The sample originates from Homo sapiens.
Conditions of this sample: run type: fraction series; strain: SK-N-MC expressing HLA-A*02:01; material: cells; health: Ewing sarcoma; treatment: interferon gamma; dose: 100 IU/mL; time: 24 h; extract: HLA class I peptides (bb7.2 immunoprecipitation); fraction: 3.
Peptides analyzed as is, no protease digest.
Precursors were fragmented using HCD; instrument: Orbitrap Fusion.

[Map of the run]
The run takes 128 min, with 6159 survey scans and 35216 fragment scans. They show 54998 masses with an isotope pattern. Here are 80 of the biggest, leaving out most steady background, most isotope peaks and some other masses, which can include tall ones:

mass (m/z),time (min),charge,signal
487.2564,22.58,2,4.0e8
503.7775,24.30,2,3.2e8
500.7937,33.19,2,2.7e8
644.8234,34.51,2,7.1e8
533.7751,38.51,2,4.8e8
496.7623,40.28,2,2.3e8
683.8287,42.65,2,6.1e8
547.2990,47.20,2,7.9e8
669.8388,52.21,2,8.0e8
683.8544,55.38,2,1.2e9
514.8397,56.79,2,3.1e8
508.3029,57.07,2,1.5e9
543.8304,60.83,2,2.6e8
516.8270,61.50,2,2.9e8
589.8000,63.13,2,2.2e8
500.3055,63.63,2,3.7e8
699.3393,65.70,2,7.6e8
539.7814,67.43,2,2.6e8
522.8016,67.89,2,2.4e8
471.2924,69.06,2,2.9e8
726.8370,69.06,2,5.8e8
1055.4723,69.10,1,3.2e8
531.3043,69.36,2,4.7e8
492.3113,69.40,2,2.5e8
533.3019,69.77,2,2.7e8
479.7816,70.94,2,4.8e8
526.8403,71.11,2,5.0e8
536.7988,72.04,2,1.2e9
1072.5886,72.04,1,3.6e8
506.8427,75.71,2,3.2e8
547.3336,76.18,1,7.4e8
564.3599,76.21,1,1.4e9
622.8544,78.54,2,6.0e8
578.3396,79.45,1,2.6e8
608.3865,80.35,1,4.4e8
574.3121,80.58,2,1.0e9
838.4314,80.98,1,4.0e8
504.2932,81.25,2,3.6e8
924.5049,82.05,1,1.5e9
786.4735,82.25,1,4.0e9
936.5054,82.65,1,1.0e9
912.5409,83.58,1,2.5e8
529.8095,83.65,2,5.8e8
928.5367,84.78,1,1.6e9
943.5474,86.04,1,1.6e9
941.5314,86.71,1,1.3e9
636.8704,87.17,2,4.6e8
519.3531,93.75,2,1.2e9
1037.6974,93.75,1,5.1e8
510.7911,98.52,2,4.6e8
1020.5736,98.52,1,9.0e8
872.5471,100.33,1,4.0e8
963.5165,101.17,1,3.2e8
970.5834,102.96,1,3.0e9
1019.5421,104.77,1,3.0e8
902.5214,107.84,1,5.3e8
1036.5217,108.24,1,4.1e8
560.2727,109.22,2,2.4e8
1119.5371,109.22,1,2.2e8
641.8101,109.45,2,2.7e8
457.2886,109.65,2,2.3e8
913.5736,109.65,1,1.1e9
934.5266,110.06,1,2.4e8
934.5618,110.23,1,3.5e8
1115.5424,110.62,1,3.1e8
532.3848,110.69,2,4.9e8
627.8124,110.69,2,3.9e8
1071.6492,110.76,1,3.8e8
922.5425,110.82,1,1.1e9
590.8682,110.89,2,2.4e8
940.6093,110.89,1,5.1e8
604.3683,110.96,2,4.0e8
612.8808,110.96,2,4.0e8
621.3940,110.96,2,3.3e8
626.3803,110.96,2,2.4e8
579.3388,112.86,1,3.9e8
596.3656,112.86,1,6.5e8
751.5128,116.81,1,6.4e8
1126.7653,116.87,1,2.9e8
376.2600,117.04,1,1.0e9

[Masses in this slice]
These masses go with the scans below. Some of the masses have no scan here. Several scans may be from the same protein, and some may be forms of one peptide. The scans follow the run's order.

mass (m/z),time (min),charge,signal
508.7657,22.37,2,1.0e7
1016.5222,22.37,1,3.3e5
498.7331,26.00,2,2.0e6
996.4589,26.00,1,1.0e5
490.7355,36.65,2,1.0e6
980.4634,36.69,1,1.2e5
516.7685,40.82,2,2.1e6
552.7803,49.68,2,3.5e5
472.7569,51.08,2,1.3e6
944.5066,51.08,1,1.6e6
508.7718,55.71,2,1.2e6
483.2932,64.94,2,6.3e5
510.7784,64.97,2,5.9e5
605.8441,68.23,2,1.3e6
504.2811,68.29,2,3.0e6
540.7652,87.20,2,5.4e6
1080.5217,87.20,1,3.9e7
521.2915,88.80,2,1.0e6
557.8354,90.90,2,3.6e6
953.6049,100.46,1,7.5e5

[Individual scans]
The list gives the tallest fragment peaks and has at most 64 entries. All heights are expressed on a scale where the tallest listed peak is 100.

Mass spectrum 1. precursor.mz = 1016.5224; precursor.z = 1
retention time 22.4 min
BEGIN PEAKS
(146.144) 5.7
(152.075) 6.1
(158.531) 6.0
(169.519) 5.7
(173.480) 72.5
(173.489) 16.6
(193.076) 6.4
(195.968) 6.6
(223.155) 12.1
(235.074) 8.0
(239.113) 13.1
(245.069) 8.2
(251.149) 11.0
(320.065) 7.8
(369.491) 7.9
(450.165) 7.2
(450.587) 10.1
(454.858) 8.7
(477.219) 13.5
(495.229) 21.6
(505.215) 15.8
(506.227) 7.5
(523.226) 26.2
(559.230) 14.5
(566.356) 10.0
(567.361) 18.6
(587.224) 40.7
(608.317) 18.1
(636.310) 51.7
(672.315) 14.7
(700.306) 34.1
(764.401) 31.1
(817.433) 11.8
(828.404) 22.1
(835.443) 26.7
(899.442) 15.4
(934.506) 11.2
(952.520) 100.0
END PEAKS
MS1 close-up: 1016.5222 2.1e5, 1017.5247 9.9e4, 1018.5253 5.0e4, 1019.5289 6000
What each peak is: y5 = 567.36; b2 +SM[+15.9949] = 235.07; b4 +NT = 450.17; b5 +H = 587.22; b6 +L = 700.31; b7 +K = 828.40; b8 +A = 899.44; b5-CH4SO = 523.23; b6-CH4SO = 636.31; b7-CH4SO = 764.40; b8-CH4SO = 835.44; a5 = 559.23; a6 = 672.32; precursor-CH4SO = 952.52
Proposed peptide: SM[+15.9949]NTHLKAV (prob. 0.99)

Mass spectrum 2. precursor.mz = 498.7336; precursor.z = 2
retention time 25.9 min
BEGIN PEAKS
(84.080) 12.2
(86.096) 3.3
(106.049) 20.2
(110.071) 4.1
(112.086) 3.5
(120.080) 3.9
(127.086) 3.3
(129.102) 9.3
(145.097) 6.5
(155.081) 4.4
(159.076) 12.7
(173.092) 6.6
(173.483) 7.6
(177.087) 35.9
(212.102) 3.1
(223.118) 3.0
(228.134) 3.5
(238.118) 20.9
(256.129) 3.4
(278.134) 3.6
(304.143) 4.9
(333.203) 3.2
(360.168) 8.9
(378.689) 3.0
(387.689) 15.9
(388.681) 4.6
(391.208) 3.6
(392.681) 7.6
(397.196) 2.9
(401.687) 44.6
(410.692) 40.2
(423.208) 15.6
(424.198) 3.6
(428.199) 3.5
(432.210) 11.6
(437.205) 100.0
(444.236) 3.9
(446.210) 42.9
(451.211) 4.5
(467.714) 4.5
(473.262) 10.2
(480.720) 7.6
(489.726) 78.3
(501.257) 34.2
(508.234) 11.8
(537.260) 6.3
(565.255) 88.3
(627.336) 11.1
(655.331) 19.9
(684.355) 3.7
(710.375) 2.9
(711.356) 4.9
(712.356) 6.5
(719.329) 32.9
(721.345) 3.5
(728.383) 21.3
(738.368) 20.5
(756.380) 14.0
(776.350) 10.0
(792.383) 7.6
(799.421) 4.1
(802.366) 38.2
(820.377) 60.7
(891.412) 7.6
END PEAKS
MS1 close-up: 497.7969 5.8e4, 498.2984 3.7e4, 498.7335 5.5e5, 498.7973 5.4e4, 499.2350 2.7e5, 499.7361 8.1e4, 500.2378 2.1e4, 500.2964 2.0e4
What each peak is: y1 +S = 106.05; y2 +A = 177.09; y3 +T = 278.13; y5 +PG = 432.21; b2 +RM[+15.9949] = 304.14; b3 +F = 451.21; b4 +G = 508.23; b5 +G = 565.26; b7 +PG = 719.33; b7^2+ = 360.17; b8 +T = 820.38; b8^2+ = 410.69; b9 +A = 891.41; b9^2+ = 446.21; y2-H2O = 159.08; b4-CH4SO = 444.24; b5-CH4SO = 501.26; b7-CH4SO = 655.33; b8-CH4SO = 756.38; b8-H2O = 802.37; b8-H2O^2+ = 401.69; b9-H2O^2+ = 437.21; a5 = 537.26; a8 = 792.38; precursor-H2O^2+ = 489.73; int. GP-CO = 127.09; int. TA-CO = 145.10; int. GP = 155.08; int. TA = 173.09; int. GGP = 212.10; int. PGT-H2O = 238.12; int. PGT = 256.13; imm R-NH3 = 112.09; imm F = 120.08
Proposed peptide: RM[+15.9949]FGGPGTAS (prob. 0.99)

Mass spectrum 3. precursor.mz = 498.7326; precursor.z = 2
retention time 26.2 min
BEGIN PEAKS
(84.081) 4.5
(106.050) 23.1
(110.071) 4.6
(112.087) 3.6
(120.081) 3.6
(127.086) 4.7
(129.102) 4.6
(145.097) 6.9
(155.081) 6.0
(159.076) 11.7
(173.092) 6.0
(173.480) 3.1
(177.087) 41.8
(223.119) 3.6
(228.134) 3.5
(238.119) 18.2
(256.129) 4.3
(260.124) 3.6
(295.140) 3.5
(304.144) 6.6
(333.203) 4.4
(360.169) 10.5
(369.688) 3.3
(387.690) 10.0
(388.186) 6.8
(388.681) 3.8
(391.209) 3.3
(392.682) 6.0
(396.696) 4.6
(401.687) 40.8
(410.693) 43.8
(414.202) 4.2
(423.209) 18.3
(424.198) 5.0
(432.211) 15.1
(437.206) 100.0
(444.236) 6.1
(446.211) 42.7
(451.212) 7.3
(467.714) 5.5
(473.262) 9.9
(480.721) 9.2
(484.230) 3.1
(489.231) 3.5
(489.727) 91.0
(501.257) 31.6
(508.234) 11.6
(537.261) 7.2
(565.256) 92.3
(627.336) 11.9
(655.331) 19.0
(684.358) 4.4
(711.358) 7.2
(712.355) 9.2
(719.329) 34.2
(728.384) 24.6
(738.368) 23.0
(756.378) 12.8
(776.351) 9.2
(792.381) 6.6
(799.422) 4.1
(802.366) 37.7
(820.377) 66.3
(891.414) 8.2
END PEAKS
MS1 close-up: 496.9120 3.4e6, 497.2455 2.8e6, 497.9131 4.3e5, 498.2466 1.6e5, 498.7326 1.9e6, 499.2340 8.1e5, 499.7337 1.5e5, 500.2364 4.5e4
The same precursor as scan 2 and at about the same time. Shared peaks include scan 2's b7^2+, b8, b8^2+, b9, b9^2+, y1, y2 and y5.
What each peak is: y1 +S = 106.05; y2 +A = 177.09; y5 +PGT = 432.21; y6 +G = 489.23; b2 +RM[+15.9949] = 304.14; b3 +F = 451.21; b4 +G = 508.23; b5 +G = 565.26; b7 +PG = 719.33; b7^2+ = 360.17; b8 +T = 820.38; b8^2+ = 410.69; b9 +A = 891.41; b9^2+ = 446.21; y2-H2O = 159.08; y3-H2O = 260.12; y5-H2O = 414.20; b4-CH4SO = 444.24; b5-CH4SO = 501.26; b7-CH4SO = 655.33; b8-CH4SO = 756.38; b8-H2O = 802.37; b8-H2O^2+ = 401.69; b9-H2O^2+ = 437.21; a5 = 537.26; a8 = 792.38; precursor-H2O^2+ = 489.73; int. GP-CO = 127.09; int. TA-CO = 145.10; int. GP = 155.08; int. TA = 173.09; int. PGT-H2O = 238.12; int. PGT = 256.13; imm R-NH3 = 112.09; imm F = 120.08
Proposed peptide: RM[+15.9949]FGGPGTAS (prob. 0.99)

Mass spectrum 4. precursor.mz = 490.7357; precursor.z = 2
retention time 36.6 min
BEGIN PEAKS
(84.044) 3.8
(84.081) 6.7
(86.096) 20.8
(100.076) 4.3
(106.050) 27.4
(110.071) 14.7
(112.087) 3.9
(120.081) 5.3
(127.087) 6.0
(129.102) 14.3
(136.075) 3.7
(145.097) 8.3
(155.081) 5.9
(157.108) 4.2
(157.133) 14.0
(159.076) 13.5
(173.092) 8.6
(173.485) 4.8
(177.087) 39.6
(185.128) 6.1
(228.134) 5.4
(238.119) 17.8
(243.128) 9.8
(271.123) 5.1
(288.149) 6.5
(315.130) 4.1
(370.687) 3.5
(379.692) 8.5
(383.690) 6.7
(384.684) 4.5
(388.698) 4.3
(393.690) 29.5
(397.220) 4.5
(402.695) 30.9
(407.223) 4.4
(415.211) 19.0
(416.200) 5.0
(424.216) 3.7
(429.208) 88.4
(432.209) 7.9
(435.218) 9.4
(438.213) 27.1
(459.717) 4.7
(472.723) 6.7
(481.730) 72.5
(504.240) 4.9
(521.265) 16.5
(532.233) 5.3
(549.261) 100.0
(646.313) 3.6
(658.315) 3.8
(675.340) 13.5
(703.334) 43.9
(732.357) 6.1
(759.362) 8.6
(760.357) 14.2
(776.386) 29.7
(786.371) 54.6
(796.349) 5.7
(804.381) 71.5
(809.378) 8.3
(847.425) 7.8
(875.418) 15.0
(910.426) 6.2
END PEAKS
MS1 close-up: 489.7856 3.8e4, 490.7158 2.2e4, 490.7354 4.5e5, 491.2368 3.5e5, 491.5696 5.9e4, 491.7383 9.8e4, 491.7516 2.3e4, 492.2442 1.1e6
Against scan 3, this peptide measures about 15.99 Da lighter. Shared peaks include scan 3's y1, y2 and y5. Shifted by that mass: that scan's b2 to 288.15, b3 to 435.22, b5 to 549.26, b7 to 703.33, b8 to 804.38.
What each peak is: y1 +S = 106.05; y2 +A = 177.09; y5 +PGT = 432.21; b2 +RM = 288.15; b3 +F = 435.22; b5 +GG = 549.26; b6 +P = 646.31; b7 +G = 703.33; b8 +T = 804.38; b8^2+ = 402.70; b9 +A = 875.42; b9^2+ = 438.21; y2-H2O = 159.08; b2-NH3 = 271.12; b5-NH3 = 532.23; b8-H2O = 786.37; b8-H2O^2+ = 393.69; b9-H2O^2+ = 429.21; a3 = 407.22; a5 = 521.27; a7 = 675.34; a8 = 776.39; a9 = 847.43; precursor-H2O^2+ = 481.73; int. GP-CO = 127.09; int. TA-CO = 145.10; int. GP = 155.08; int. TA = 173.09; imm R-NH3 = 112.09; imm F = 120.08
Proposed peptide: RMFGGPGTAS (prob. 0.99)

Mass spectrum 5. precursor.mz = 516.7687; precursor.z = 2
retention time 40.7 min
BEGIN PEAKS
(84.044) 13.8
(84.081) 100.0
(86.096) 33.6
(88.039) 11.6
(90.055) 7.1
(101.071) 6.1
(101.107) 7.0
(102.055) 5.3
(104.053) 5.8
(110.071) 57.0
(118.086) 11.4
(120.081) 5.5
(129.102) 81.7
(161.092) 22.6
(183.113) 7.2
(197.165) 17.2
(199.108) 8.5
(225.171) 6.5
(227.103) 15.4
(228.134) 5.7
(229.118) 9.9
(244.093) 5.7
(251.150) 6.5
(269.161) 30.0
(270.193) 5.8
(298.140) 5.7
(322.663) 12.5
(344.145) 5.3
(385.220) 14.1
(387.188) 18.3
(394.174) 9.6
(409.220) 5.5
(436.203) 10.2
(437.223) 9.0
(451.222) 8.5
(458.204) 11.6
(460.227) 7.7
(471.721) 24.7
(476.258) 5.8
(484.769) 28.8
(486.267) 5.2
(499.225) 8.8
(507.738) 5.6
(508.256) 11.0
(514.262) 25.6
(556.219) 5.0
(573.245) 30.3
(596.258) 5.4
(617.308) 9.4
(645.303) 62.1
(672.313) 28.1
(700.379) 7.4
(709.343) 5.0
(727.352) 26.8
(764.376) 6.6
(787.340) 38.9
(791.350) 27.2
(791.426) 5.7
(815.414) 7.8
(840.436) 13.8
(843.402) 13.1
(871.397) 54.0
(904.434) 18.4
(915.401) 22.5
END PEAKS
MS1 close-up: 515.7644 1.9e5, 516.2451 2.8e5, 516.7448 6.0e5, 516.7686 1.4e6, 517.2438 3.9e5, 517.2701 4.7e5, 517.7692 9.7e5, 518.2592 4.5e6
What each peak is: y2 +HI = 269.16; y5 +NDF = 645.30; y7 +KM = 904.43; b5 = 617.31; b6 +F = 764.38; b7^2+ +H = 451.22; y2-H2O = 251.15; a1 = 101.11; precursor-NH3^2+ = 508.26; imm K-NH3 = 84.08; imm L/I = 86.10; imm D = 88.04; imm M = 104.05; imm H = 110.07; imm F = 120.08
Proposed peptide: KKMNDFHI (prob. 0.45) / KIGNFGM[+15.9949]HL (prob. 0.40) / something else (prob. 0.15)
Probably co-isolated: RIDEMPEAA, charge 2, m/z 516.25; its peaks: y1 = 90.06; y2 = 161.09; b2 = 270.19; b3 = 385.22; y4 = 387.19; b4 = 514.26; b7 = 871.40

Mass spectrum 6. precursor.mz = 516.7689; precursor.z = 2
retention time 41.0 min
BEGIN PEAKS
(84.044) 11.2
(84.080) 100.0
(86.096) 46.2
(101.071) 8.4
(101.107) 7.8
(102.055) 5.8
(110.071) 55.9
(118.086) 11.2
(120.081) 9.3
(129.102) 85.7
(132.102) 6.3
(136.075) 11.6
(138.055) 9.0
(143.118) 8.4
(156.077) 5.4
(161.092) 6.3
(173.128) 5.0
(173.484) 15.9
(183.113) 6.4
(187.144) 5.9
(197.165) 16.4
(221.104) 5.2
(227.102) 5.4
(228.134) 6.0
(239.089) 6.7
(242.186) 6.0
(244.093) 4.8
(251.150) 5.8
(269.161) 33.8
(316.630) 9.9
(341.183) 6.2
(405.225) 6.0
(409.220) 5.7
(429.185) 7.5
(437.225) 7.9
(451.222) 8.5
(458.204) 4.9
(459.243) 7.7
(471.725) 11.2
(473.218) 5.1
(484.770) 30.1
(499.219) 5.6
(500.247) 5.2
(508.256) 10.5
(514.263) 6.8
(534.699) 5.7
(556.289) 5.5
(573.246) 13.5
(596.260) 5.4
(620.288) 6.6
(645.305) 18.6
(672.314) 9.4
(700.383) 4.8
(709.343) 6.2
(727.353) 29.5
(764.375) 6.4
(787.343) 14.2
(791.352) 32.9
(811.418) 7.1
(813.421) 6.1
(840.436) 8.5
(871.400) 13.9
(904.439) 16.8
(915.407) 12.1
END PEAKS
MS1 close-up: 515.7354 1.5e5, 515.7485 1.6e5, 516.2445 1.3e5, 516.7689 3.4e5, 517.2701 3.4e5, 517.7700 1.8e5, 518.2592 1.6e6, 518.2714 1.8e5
What each peak is: y1 +L = 132.10; y2 +H = 269.16; y4 +GM[+15.9949] = 473.22; y5 +F = 620.29; y7 +GN = 791.35; y8 +I = 904.44; b2 +KI = 242.19; b7 = 764.38; b8^2+ +H = 451.22; y2-H2O = 251.15; y4-CH4SO = 409.22; y5-CH4SO = 556.29; y7-CH4SO = 727.35; y8-CH4SO = 840.44; a1 = 101.11; precursor-CH4SO^2+ = 484.77; precursor-NH3^2+ = 508.26; imm K-NH3 = 84.08; imm L/I = 86.10; imm H = 110.07; imm F = 120.08
Proposed peptide: KIGNFGM[+15.9949]HL (prob. 0.99)

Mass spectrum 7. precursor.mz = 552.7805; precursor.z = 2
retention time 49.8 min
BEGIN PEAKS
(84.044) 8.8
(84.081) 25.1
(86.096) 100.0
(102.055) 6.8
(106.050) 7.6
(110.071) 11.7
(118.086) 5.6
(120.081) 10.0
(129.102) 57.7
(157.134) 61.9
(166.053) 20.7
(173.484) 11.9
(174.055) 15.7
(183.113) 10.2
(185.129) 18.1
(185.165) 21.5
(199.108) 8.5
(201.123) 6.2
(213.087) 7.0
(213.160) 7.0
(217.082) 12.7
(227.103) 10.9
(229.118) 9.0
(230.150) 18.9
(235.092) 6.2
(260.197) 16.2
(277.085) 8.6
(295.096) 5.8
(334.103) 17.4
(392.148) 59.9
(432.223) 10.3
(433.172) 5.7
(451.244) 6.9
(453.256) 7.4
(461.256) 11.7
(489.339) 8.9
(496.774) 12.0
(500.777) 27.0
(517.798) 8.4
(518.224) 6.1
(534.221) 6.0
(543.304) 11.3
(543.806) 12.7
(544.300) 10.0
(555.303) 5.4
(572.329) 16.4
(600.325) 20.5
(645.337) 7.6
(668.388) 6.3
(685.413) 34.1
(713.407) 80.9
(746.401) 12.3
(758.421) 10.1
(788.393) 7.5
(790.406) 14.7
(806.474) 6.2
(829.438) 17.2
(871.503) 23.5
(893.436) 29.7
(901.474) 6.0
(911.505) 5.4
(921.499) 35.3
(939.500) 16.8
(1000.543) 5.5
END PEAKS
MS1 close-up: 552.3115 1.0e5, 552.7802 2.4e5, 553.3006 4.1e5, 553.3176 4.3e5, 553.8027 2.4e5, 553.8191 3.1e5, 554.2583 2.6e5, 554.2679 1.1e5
What each peak is: y1 +M[+15.9949] = 166.05; y2 +E = 295.10; y3 +P = 392.15; b4 = 453.26; b5 +F = 600.33; b6 +L = 713.41; b8 +PE = 939.50; y2-H2O = 277.09; b8-H2O = 921.50; a5 = 572.33; a6 = 685.41; a8 = 911.51; imm E-H2O = 84.04; imm L/I = 86.10; imm E = 102.06; imm F = 120.08
Proposed peptide: RPAQFLPEM[+15.9949] (prob. 0.90)

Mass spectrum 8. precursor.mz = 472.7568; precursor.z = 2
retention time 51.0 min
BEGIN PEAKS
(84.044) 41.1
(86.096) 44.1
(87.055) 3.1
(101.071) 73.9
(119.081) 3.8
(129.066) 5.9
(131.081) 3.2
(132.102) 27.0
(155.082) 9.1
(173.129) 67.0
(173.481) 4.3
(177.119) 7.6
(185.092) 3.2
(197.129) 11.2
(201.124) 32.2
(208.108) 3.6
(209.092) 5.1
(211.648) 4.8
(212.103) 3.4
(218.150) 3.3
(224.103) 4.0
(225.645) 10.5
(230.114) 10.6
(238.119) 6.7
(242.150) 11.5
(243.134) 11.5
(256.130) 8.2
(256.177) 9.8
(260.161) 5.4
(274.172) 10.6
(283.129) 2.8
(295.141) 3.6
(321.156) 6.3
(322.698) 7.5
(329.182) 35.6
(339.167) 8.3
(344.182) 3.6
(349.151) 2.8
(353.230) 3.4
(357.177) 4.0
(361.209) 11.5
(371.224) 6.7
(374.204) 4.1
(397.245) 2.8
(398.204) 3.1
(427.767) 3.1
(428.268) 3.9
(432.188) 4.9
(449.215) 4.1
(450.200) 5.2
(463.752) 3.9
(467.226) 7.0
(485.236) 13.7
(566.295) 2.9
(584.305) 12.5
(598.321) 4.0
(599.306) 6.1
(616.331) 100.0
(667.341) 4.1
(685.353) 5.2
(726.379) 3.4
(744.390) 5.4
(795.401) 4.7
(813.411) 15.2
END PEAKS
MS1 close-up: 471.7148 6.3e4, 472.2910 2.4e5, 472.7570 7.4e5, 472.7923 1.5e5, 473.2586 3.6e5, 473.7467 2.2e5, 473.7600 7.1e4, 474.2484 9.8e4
What each peak is: y1 +I = 132.10; y2 +Q = 260.16; y3 +T = 361.21; y6 +PGT = 616.33; y7 +Q = 744.39; b2 +SL = 201.12; b3 +Q = 329.18; b6 +PGT = 584.31; b7 +T = 685.35; b8 +Q = 813.41; y2-H2O = 242.15; y2-NH3 = 243.13; y3-NH3 = 344.18; y6-H2O = 598.32; y6-NH3 = 599.31; y7-H2O = 726.38; b6-H2O = 566.30; b7-H2O = 667.34; b8-H2O = 795.40; a2 = 173.13; precursor-H2O^2+ = 463.75; int. PG = 155.08; int. TQ-H2O = 212.10; int. TQ = 230.11; int. PGT-H2O = 238.12; int. PGT = 256.13; int. PGTT = 357.18; int. PGTTQ = 485.24; imm Q-NH3 = 84.04; imm L/I = 86.10; imm Q = 101.07
Proposed peptide: SLQPGTTQI (prob. 0.99)

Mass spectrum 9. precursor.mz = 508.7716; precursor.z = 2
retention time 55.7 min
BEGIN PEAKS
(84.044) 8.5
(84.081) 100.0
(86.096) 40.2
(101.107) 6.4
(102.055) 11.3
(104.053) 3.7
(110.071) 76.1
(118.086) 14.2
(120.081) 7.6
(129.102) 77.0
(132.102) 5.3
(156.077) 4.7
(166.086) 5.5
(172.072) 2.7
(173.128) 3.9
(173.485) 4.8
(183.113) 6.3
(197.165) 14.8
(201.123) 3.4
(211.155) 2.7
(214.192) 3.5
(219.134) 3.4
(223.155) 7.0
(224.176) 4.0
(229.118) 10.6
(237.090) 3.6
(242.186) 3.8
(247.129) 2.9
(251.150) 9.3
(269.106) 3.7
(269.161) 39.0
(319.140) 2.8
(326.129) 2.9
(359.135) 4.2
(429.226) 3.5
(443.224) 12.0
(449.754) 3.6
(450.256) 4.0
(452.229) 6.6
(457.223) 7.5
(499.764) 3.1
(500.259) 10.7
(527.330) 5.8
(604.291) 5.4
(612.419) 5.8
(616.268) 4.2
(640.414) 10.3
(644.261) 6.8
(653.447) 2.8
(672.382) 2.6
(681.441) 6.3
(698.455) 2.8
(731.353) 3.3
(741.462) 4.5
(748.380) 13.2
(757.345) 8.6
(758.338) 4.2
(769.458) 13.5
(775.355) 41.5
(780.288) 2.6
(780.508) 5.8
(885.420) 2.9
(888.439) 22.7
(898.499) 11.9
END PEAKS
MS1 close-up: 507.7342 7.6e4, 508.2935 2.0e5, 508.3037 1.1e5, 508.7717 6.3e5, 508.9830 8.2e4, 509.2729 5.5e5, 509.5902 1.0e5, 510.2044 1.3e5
Against scan 6, this peptide measures about 15.99 Da lighter. Shared peaks include that scan's b2, y1 and y2. Shifted by that mass, divided by the ion's charge: that scan's b7 to 748.38, b8^2+ to 443.22, y4 to 457.22, y5 to 604.29, y7 to 775.36.
What each peak is: y1 +L = 132.10; y2 +H = 269.16; y4 +GM = 457.22; y4^2+ = 229.12; y5 +F = 604.29; y7 +GN = 775.36; y8 +I = 888.44; b2 +KI = 242.19; b7 = 748.38; b8^2+ +H = 443.22; y2-H2O = 251.15; b2-H2O = 224.18; b7-NH3 = 731.35; a1 = 101.11; a2 = 214.19; precursor-H2O^2+ = 499.76; precursor-NH3^2+ = 500.26; int. GN = 172.07; int. MH = 269.11; int. GNF = 319.14; int. GMH = 326.13; imm K-NH3 = 84.08; imm L/I = 86.10; imm M = 104.05; imm H = 110.07; imm F = 120.08
Proposed peptide: KIGNFGMHL (prob. 0.99)

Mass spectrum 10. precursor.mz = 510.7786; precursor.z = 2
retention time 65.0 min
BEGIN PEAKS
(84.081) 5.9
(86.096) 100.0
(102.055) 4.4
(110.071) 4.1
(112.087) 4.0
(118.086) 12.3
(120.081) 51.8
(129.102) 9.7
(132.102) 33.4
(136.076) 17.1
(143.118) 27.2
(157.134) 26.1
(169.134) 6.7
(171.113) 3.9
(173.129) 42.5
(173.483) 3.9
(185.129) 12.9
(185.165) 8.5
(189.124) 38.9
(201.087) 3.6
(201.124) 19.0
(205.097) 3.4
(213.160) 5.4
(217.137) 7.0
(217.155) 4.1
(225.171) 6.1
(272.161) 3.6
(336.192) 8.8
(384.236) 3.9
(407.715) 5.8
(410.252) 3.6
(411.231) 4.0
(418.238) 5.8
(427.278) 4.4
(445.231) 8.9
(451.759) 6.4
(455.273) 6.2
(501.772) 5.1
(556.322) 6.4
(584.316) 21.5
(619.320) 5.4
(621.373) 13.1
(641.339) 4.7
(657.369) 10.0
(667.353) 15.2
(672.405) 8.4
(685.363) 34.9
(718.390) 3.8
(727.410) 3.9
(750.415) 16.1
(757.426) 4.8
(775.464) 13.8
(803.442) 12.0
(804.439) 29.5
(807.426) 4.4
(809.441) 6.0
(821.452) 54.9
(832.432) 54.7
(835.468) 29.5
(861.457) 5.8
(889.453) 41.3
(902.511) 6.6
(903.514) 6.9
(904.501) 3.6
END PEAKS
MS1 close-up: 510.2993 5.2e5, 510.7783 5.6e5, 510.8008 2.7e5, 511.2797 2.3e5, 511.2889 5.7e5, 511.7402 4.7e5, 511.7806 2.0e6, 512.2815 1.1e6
What each peak is: y1 +I = 132.10; y2 +G = 189.12; y3 +F = 336.19; b3 +RLN = 384.24; b4 +A = 455.27; b5 +E = 584.32; b6 +T = 685.36; b7 +F = 832.43; b8 +G = 889.45; b8^2+ = 445.23; y2-H2O = 171.11; b6-H2O = 667.35; b7-H2O^2+ = 407.72; a4 = 427.28; a5 = 556.32; a6 = 657.37; a7 = 804.44; a8 = 861.46; precursor-H2O^2+ = 501.77; int. AE = 201.09; int. FG = 205.10; imm L/I = 86.10; imm E = 102.06; imm R-NH3 = 112.09; imm F = 120.08
Proposed peptide: RLNAETFGI (prob. 0.99)
Probably co-isolated: SLAEGRLYL, charge 2, m/z 511.29; its peaks: b2 = 201.12; b3 = 272.16; y5 = 621.37; b7 = 727.41; y6 = 750.42; y7 = 821.45

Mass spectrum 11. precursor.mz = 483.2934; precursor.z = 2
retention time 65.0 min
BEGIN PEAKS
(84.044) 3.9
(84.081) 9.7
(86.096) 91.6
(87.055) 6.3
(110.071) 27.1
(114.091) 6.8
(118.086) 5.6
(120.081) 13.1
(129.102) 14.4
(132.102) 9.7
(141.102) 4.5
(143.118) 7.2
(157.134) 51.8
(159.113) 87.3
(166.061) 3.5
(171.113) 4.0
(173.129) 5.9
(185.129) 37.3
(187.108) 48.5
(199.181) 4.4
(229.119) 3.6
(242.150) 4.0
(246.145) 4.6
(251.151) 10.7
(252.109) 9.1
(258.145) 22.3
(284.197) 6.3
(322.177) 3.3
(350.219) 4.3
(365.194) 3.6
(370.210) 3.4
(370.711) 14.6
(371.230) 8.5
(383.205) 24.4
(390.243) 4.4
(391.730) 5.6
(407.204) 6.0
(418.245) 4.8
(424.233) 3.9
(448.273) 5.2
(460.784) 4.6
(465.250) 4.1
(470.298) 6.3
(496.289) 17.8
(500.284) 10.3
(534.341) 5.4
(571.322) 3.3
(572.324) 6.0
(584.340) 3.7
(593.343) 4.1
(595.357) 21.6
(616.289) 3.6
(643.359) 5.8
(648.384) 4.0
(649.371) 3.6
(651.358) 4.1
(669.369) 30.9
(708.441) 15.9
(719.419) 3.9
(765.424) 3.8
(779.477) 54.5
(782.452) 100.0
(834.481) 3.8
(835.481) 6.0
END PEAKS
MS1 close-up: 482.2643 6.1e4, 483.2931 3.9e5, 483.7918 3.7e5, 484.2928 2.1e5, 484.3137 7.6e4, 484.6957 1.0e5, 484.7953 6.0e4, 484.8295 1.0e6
What each peak is: y1 +I = 132.10; y2 +N = 246.15; y3 +H = 383.21; y4 +I = 496.29; y5 +V = 595.36; y6 +L = 708.44; y7 +A = 779.48; y7^2+ = 390.24; b2 +SV = 187.11; b3 +A = 258.15; b4 +L = 371.23; b5 +V = 470.30; b8 +IHN = 834.48; y1-H2O = 114.09; y2-NH3 = 229.12; y3-H2O = 365.19; a2 = 159.11; int. VA-CO = 143.12; int. AL-CO = 157.13; int. VA = 171.11; int. AL = 185.13; int. IH = 251.15; int. HN = 252.11; int. VAL = 284.20; int. VIH = 350.22; imm L/I = 86.10; imm N = 87.06; imm H = 110.07
Proposed peptide: SVALVIHNI (prob. 0.99)

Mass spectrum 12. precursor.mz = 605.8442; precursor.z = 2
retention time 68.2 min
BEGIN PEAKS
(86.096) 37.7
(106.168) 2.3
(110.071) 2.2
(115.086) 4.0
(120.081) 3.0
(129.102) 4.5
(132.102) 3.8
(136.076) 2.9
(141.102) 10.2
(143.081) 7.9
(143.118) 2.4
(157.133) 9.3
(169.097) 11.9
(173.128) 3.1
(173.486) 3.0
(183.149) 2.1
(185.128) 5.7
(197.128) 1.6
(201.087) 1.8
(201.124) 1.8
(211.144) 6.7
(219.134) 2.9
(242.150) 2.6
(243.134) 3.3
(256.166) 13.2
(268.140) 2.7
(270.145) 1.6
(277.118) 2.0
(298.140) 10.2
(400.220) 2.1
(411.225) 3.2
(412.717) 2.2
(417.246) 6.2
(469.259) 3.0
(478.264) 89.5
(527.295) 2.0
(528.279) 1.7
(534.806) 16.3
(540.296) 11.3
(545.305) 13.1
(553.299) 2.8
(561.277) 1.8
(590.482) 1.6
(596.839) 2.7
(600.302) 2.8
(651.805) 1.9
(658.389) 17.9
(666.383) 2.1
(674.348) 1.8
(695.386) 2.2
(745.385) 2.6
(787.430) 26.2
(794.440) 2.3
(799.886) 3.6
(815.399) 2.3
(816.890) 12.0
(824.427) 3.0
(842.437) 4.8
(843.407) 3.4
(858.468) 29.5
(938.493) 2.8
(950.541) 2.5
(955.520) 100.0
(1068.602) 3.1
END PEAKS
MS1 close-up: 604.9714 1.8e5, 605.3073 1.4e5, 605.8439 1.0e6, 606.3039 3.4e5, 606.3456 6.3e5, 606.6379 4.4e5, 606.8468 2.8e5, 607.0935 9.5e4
What each peak is: y1 +L = 132.10; y3 +RE = 417.25; y4 +Q = 545.31; y5 +L = 658.39; y6 +E = 787.43; y7 +A = 858.47; y8 +P = 955.52; y8^2+ = 478.26; y9 +L = 1068.60; y9^2+ = 534.81; b2 +AA = 143.08; b3 +L = 256.17; b6 +PAE = 553.30; b7 +L = 666.38; b8 +Q = 794.44; b9 +R = 950.54; b10^2+ +E = 540.30; y2-H2O = 243.13; y3-NH3 = 400.22; y4-H2O = 527.30; y4-NH3 = 528.28; y8-NH3 = 938.49; y8-H2O^2+ = 469.26; a2 = 115.09; precursor-H2O^2+ = 596.84; int. PA-CO = 141.10; int. AL-CO = 157.13; int. PA = 169.10; int. LP-CO = 183.15; int. AL = 185.13; int. AE = 201.09; int. LP = 211.14; int. LQ = 242.15; int. PAE = 298.14; int. LPAE = 411.23; int. PAELQR = 695.39; imm L/I = 86.10
Proposed peptide: AALPAELQREL (prob. 0.99)

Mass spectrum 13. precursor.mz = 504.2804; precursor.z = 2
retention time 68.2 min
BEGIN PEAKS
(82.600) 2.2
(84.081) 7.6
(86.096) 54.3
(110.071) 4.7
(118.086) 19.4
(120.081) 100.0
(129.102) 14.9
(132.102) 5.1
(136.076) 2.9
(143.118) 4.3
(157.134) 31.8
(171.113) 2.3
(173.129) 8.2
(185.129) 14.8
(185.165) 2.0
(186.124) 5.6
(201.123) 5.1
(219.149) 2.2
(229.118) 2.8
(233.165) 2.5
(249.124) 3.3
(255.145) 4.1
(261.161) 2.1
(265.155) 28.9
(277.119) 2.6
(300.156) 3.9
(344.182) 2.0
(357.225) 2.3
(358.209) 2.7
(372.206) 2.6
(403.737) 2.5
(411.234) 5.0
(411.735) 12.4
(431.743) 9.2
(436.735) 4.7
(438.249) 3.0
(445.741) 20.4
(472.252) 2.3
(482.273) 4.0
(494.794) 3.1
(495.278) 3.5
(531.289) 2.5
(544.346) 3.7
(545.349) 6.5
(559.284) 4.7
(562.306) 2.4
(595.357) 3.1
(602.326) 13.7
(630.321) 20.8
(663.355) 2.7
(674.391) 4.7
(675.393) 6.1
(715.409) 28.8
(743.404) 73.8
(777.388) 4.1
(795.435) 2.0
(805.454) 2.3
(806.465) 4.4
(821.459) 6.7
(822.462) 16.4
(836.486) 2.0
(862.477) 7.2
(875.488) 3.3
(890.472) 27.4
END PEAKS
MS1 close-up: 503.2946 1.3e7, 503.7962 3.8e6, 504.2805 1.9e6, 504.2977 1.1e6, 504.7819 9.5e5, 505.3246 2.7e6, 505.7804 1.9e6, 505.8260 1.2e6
What each peak is: y1 +V = 118.09; y2 +F = 265.16; b2 +SL = 201.12; b3 +R = 357.23; b4 +D = 472.25; b5 +S = 559.28; b6 +A = 630.32; b7 +L = 743.40; b7^2+ = 372.21; b8 +F = 890.47; b8^2+ = 445.74; b8-H2O^2+ = 436.74; a2 = 173.13; a5 = 531.29; a6 = 602.33; a7 = 715.41; a8 = 862.48; precursor-H2O^2+ = 495.28; int. AL-CO = 157.13; int. AL = 185.13; int. LF-CO = 233.17; int. LF = 261.16; imm L/I = 86.10; imm F = 120.08
Proposed peptide: SLRDSALFV (prob. 0.99)

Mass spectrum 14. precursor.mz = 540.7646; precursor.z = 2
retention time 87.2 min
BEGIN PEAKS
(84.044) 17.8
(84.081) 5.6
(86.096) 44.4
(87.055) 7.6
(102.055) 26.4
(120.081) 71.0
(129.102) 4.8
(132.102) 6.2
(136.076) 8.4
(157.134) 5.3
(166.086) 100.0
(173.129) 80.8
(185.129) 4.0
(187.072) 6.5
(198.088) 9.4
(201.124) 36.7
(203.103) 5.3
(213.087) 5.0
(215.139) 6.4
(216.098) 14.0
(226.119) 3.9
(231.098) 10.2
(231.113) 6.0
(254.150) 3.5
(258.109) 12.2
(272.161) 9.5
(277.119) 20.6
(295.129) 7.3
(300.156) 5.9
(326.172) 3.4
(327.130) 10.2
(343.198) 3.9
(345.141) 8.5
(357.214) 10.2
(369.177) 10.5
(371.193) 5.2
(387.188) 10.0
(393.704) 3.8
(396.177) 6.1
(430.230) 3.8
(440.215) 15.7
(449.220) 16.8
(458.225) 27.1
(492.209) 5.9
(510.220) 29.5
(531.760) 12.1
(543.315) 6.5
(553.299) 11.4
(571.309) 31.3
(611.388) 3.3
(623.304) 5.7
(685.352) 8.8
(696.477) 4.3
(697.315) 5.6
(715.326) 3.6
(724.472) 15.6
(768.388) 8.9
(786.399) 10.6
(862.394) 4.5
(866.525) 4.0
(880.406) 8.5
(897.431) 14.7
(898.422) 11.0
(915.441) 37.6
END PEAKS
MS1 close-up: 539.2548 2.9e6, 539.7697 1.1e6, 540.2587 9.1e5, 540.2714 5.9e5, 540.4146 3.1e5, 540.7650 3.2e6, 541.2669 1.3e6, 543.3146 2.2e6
What each peak is: y1 +F = 166.09; y2 +E = 295.13; y3 +T = 396.18; y4 +N = 510.22; y5 +I = 623.30; y8 +ADA = 880.41; b2 +SL = 201.12; b3 +A = 272.16; b4 +D = 387.19; b5 +A = 458.23; b6 +I = 571.31; b7 +N = 685.35; b8 +T = 786.40; b9 +E = 915.44; y2-H2O = 277.12; y4-H2O = 492.21; y8-H2O = 862.39; b3-H2O = 254.15; b4-H2O = 369.18; b5-H2O = 440.22; b6-H2O = 553.30; b8-H2O = 768.39; b9-H2O = 897.43; b9-NH3 = 898.42; a2 = 173.13; a5 = 430.23; a6 = 543.32; precursor-H2O^2+ = 531.76; int. LA-CO = 157.13; int. LA = 185.13; int. AD = 187.07; int. NT-H2O = 198.09; int. TE-CO = 203.10; int. TE-H2O = 213.09; int. NT = 216.10; int. TE = 231.10; int. ADA = 258.11; int. LAD = 300.16; int. NTE-H2O = 327.13; int. NTE = 345.14; int. LADA = 371.19; imm E-H2O = 84.04; imm L/I = 86.10; imm N = 87.06; imm E = 102.06; imm F = 120.08
Proposed peptide: SLADAINTEF (prob. 0.99)

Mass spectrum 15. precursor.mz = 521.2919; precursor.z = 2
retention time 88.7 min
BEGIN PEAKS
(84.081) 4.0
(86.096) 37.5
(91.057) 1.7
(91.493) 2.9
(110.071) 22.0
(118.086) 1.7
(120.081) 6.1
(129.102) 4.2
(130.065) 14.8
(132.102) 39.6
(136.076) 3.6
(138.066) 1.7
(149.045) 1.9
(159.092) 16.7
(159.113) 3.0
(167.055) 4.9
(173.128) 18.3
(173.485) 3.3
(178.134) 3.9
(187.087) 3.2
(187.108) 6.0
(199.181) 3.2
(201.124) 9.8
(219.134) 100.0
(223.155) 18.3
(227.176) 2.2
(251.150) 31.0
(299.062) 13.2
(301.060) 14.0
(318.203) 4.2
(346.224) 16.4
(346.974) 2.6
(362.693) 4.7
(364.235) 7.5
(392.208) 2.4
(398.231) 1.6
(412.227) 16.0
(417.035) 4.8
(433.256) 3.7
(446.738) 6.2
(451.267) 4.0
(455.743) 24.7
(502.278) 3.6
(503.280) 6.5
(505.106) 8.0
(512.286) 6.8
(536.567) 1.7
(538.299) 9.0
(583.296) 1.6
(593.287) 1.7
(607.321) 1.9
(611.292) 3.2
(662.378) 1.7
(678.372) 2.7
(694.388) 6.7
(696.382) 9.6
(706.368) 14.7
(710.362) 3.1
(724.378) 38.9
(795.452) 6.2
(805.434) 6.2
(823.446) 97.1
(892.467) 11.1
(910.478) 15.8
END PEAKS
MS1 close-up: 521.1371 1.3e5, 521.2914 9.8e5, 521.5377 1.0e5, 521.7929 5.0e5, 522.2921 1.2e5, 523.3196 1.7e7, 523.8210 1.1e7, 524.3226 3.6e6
What each peak is: y1 +L = 132.10; y2 +S = 219.13; y3 +V = 318.20; b2 +HL = 251.15; b3 +L = 364.24; b4 +S = 451.27; b5 +S = 538.30; b6 +W = 724.38; b6^2+ = 362.69; b7 +V = 823.45; b7^2+ = 412.23; b8 +S = 910.48; b8^2+ = 455.74; y2-H2O = 201.12; b3-H2O = 346.22; b4-H2O = 433.26; b6-H2O = 706.37; b7-H2O = 805.43; b8-H2O = 892.47; b8-H2O^2+ = 446.74; a2 = 223.16; a6 = 696.38; a7 = 795.45; precursor-H2O^2+ = 512.29; int. VS-CO = 159.11; int. VS = 187.11; int. LL-CO = 199.18; int. LL = 227.18; imm L/I = 86.10; imm H = 110.07; imm W = 159.09
Proposed peptide: HLLSSWVSL (prob. 0.99)

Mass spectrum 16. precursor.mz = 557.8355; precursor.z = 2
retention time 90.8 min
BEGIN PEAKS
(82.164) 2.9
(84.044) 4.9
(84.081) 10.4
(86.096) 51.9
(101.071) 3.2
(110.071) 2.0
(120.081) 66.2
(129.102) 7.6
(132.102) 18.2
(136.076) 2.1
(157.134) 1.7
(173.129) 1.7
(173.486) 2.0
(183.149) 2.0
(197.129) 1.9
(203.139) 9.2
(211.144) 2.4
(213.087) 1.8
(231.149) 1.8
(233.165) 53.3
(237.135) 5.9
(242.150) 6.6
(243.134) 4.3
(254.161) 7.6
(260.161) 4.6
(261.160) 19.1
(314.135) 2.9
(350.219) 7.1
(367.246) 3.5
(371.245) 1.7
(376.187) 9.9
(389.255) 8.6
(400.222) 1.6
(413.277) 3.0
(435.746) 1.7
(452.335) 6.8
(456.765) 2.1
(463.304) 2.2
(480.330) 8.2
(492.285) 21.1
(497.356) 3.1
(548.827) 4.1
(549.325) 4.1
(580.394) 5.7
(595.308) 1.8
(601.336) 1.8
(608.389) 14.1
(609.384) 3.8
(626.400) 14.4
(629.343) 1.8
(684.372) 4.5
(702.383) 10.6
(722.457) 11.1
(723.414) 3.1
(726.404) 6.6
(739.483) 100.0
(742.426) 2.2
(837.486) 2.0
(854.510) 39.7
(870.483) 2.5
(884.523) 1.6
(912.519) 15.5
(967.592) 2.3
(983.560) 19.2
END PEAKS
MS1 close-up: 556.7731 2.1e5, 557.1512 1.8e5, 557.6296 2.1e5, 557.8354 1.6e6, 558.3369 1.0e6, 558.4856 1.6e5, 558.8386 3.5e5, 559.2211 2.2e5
What each peak is: y1 +I = 132.10; y2 +Q = 260.16; y6 = 739.48; y7 +D = 854.51; y8 +I = 967.59; b2 +FI = 261.16; b3 +D = 376.19; b5 +PR = 629.34; b6 +L = 742.43; b8 +LQ = 983.56; b8^2+ = 492.29; y2-H2O = 242.15; y2-NH3 = 243.13; y6-NH3 = 722.46; a2 = 233.17; precursor-H2O^2+ = 548.83; precursor-NH3^2+ = 549.33; int. DP = 213.09; int. PR = 254.16; int. PRL = 367.25; int. PRLL = 480.33; int. PRLLQ = 608.39; imm Q-NH3 = 84.04; imm L/I = 86.10; imm Q = 101.07; imm F = 120.08
Proposed peptide: FIDPRLLQI (prob. 0.99)
Probably co-isolated: KLFPDTPLAL, charge 2, m/z 557.83; its peaks: y2 = 203.14; b3 = 389.26; y4 = 413.28; b5 = 601.34; b6 = 702.38; y7 = 726.40; b8 = 912.52

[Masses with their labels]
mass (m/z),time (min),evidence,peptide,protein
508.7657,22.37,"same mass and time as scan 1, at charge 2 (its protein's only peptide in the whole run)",SM[+15.9949]NTHLKAV,SNRPD1 (rests on one peptide)
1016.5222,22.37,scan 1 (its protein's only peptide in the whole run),SM[+15.9949]NTHLKAV,SNRPD1 (rests on one peptide)
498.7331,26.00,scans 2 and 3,RM[+15.9949]FGGPGTAS,VIM
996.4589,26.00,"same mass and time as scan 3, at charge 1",RM[+15.9949]FGGPGTAS,VIM
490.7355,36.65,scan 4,RMFGGPGTAS,VIM
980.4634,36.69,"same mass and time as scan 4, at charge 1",RMFGGPGTAS,VIM
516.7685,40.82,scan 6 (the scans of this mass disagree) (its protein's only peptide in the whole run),KIGNFGM[+15.9949]HL,TRAF6 (rests on one peptide)
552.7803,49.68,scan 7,RPAQFLPEM[+15.9949],LRRC41
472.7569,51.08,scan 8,SLQPGTTQI,HIPK1
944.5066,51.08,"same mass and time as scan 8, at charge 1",SLQPGTTQI,HIPK1
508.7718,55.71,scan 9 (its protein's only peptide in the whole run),KIGNFGMHL,TRAF6 (rests on one peptide)
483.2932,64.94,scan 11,SVALVIHNI,BTN2A1
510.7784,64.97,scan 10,RLNAETFGI,LSM14A
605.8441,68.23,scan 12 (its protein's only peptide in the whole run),AALPAELQREL,REV1 (rests on one peptide)
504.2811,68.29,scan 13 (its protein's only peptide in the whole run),SLRDSALFV,CDC42EP4 (rests on one peptide)
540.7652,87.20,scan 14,SLADAINTEF,VIM
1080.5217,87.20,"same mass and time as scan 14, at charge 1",SLADAINTEF,VIM
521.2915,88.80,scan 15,HLLSSWVSL,LRRC41
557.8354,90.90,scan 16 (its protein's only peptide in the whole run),FIDPRLLQI,MAP4K4 (rests on one peptide)
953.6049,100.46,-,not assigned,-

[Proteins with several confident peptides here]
- Scans 2, 3, 4 and 14: 2 peptides of Vimentin (VIM, P08670). These scans cover residues 13-22 and 87-96 of its 466 residues.
- Scans 7 and 15: 2 peptides of Leucine-rich repeat-containing protein 41 (LRRC41, Q15345). These scans cover residues 482-490 and 686-694 of its 812 residues.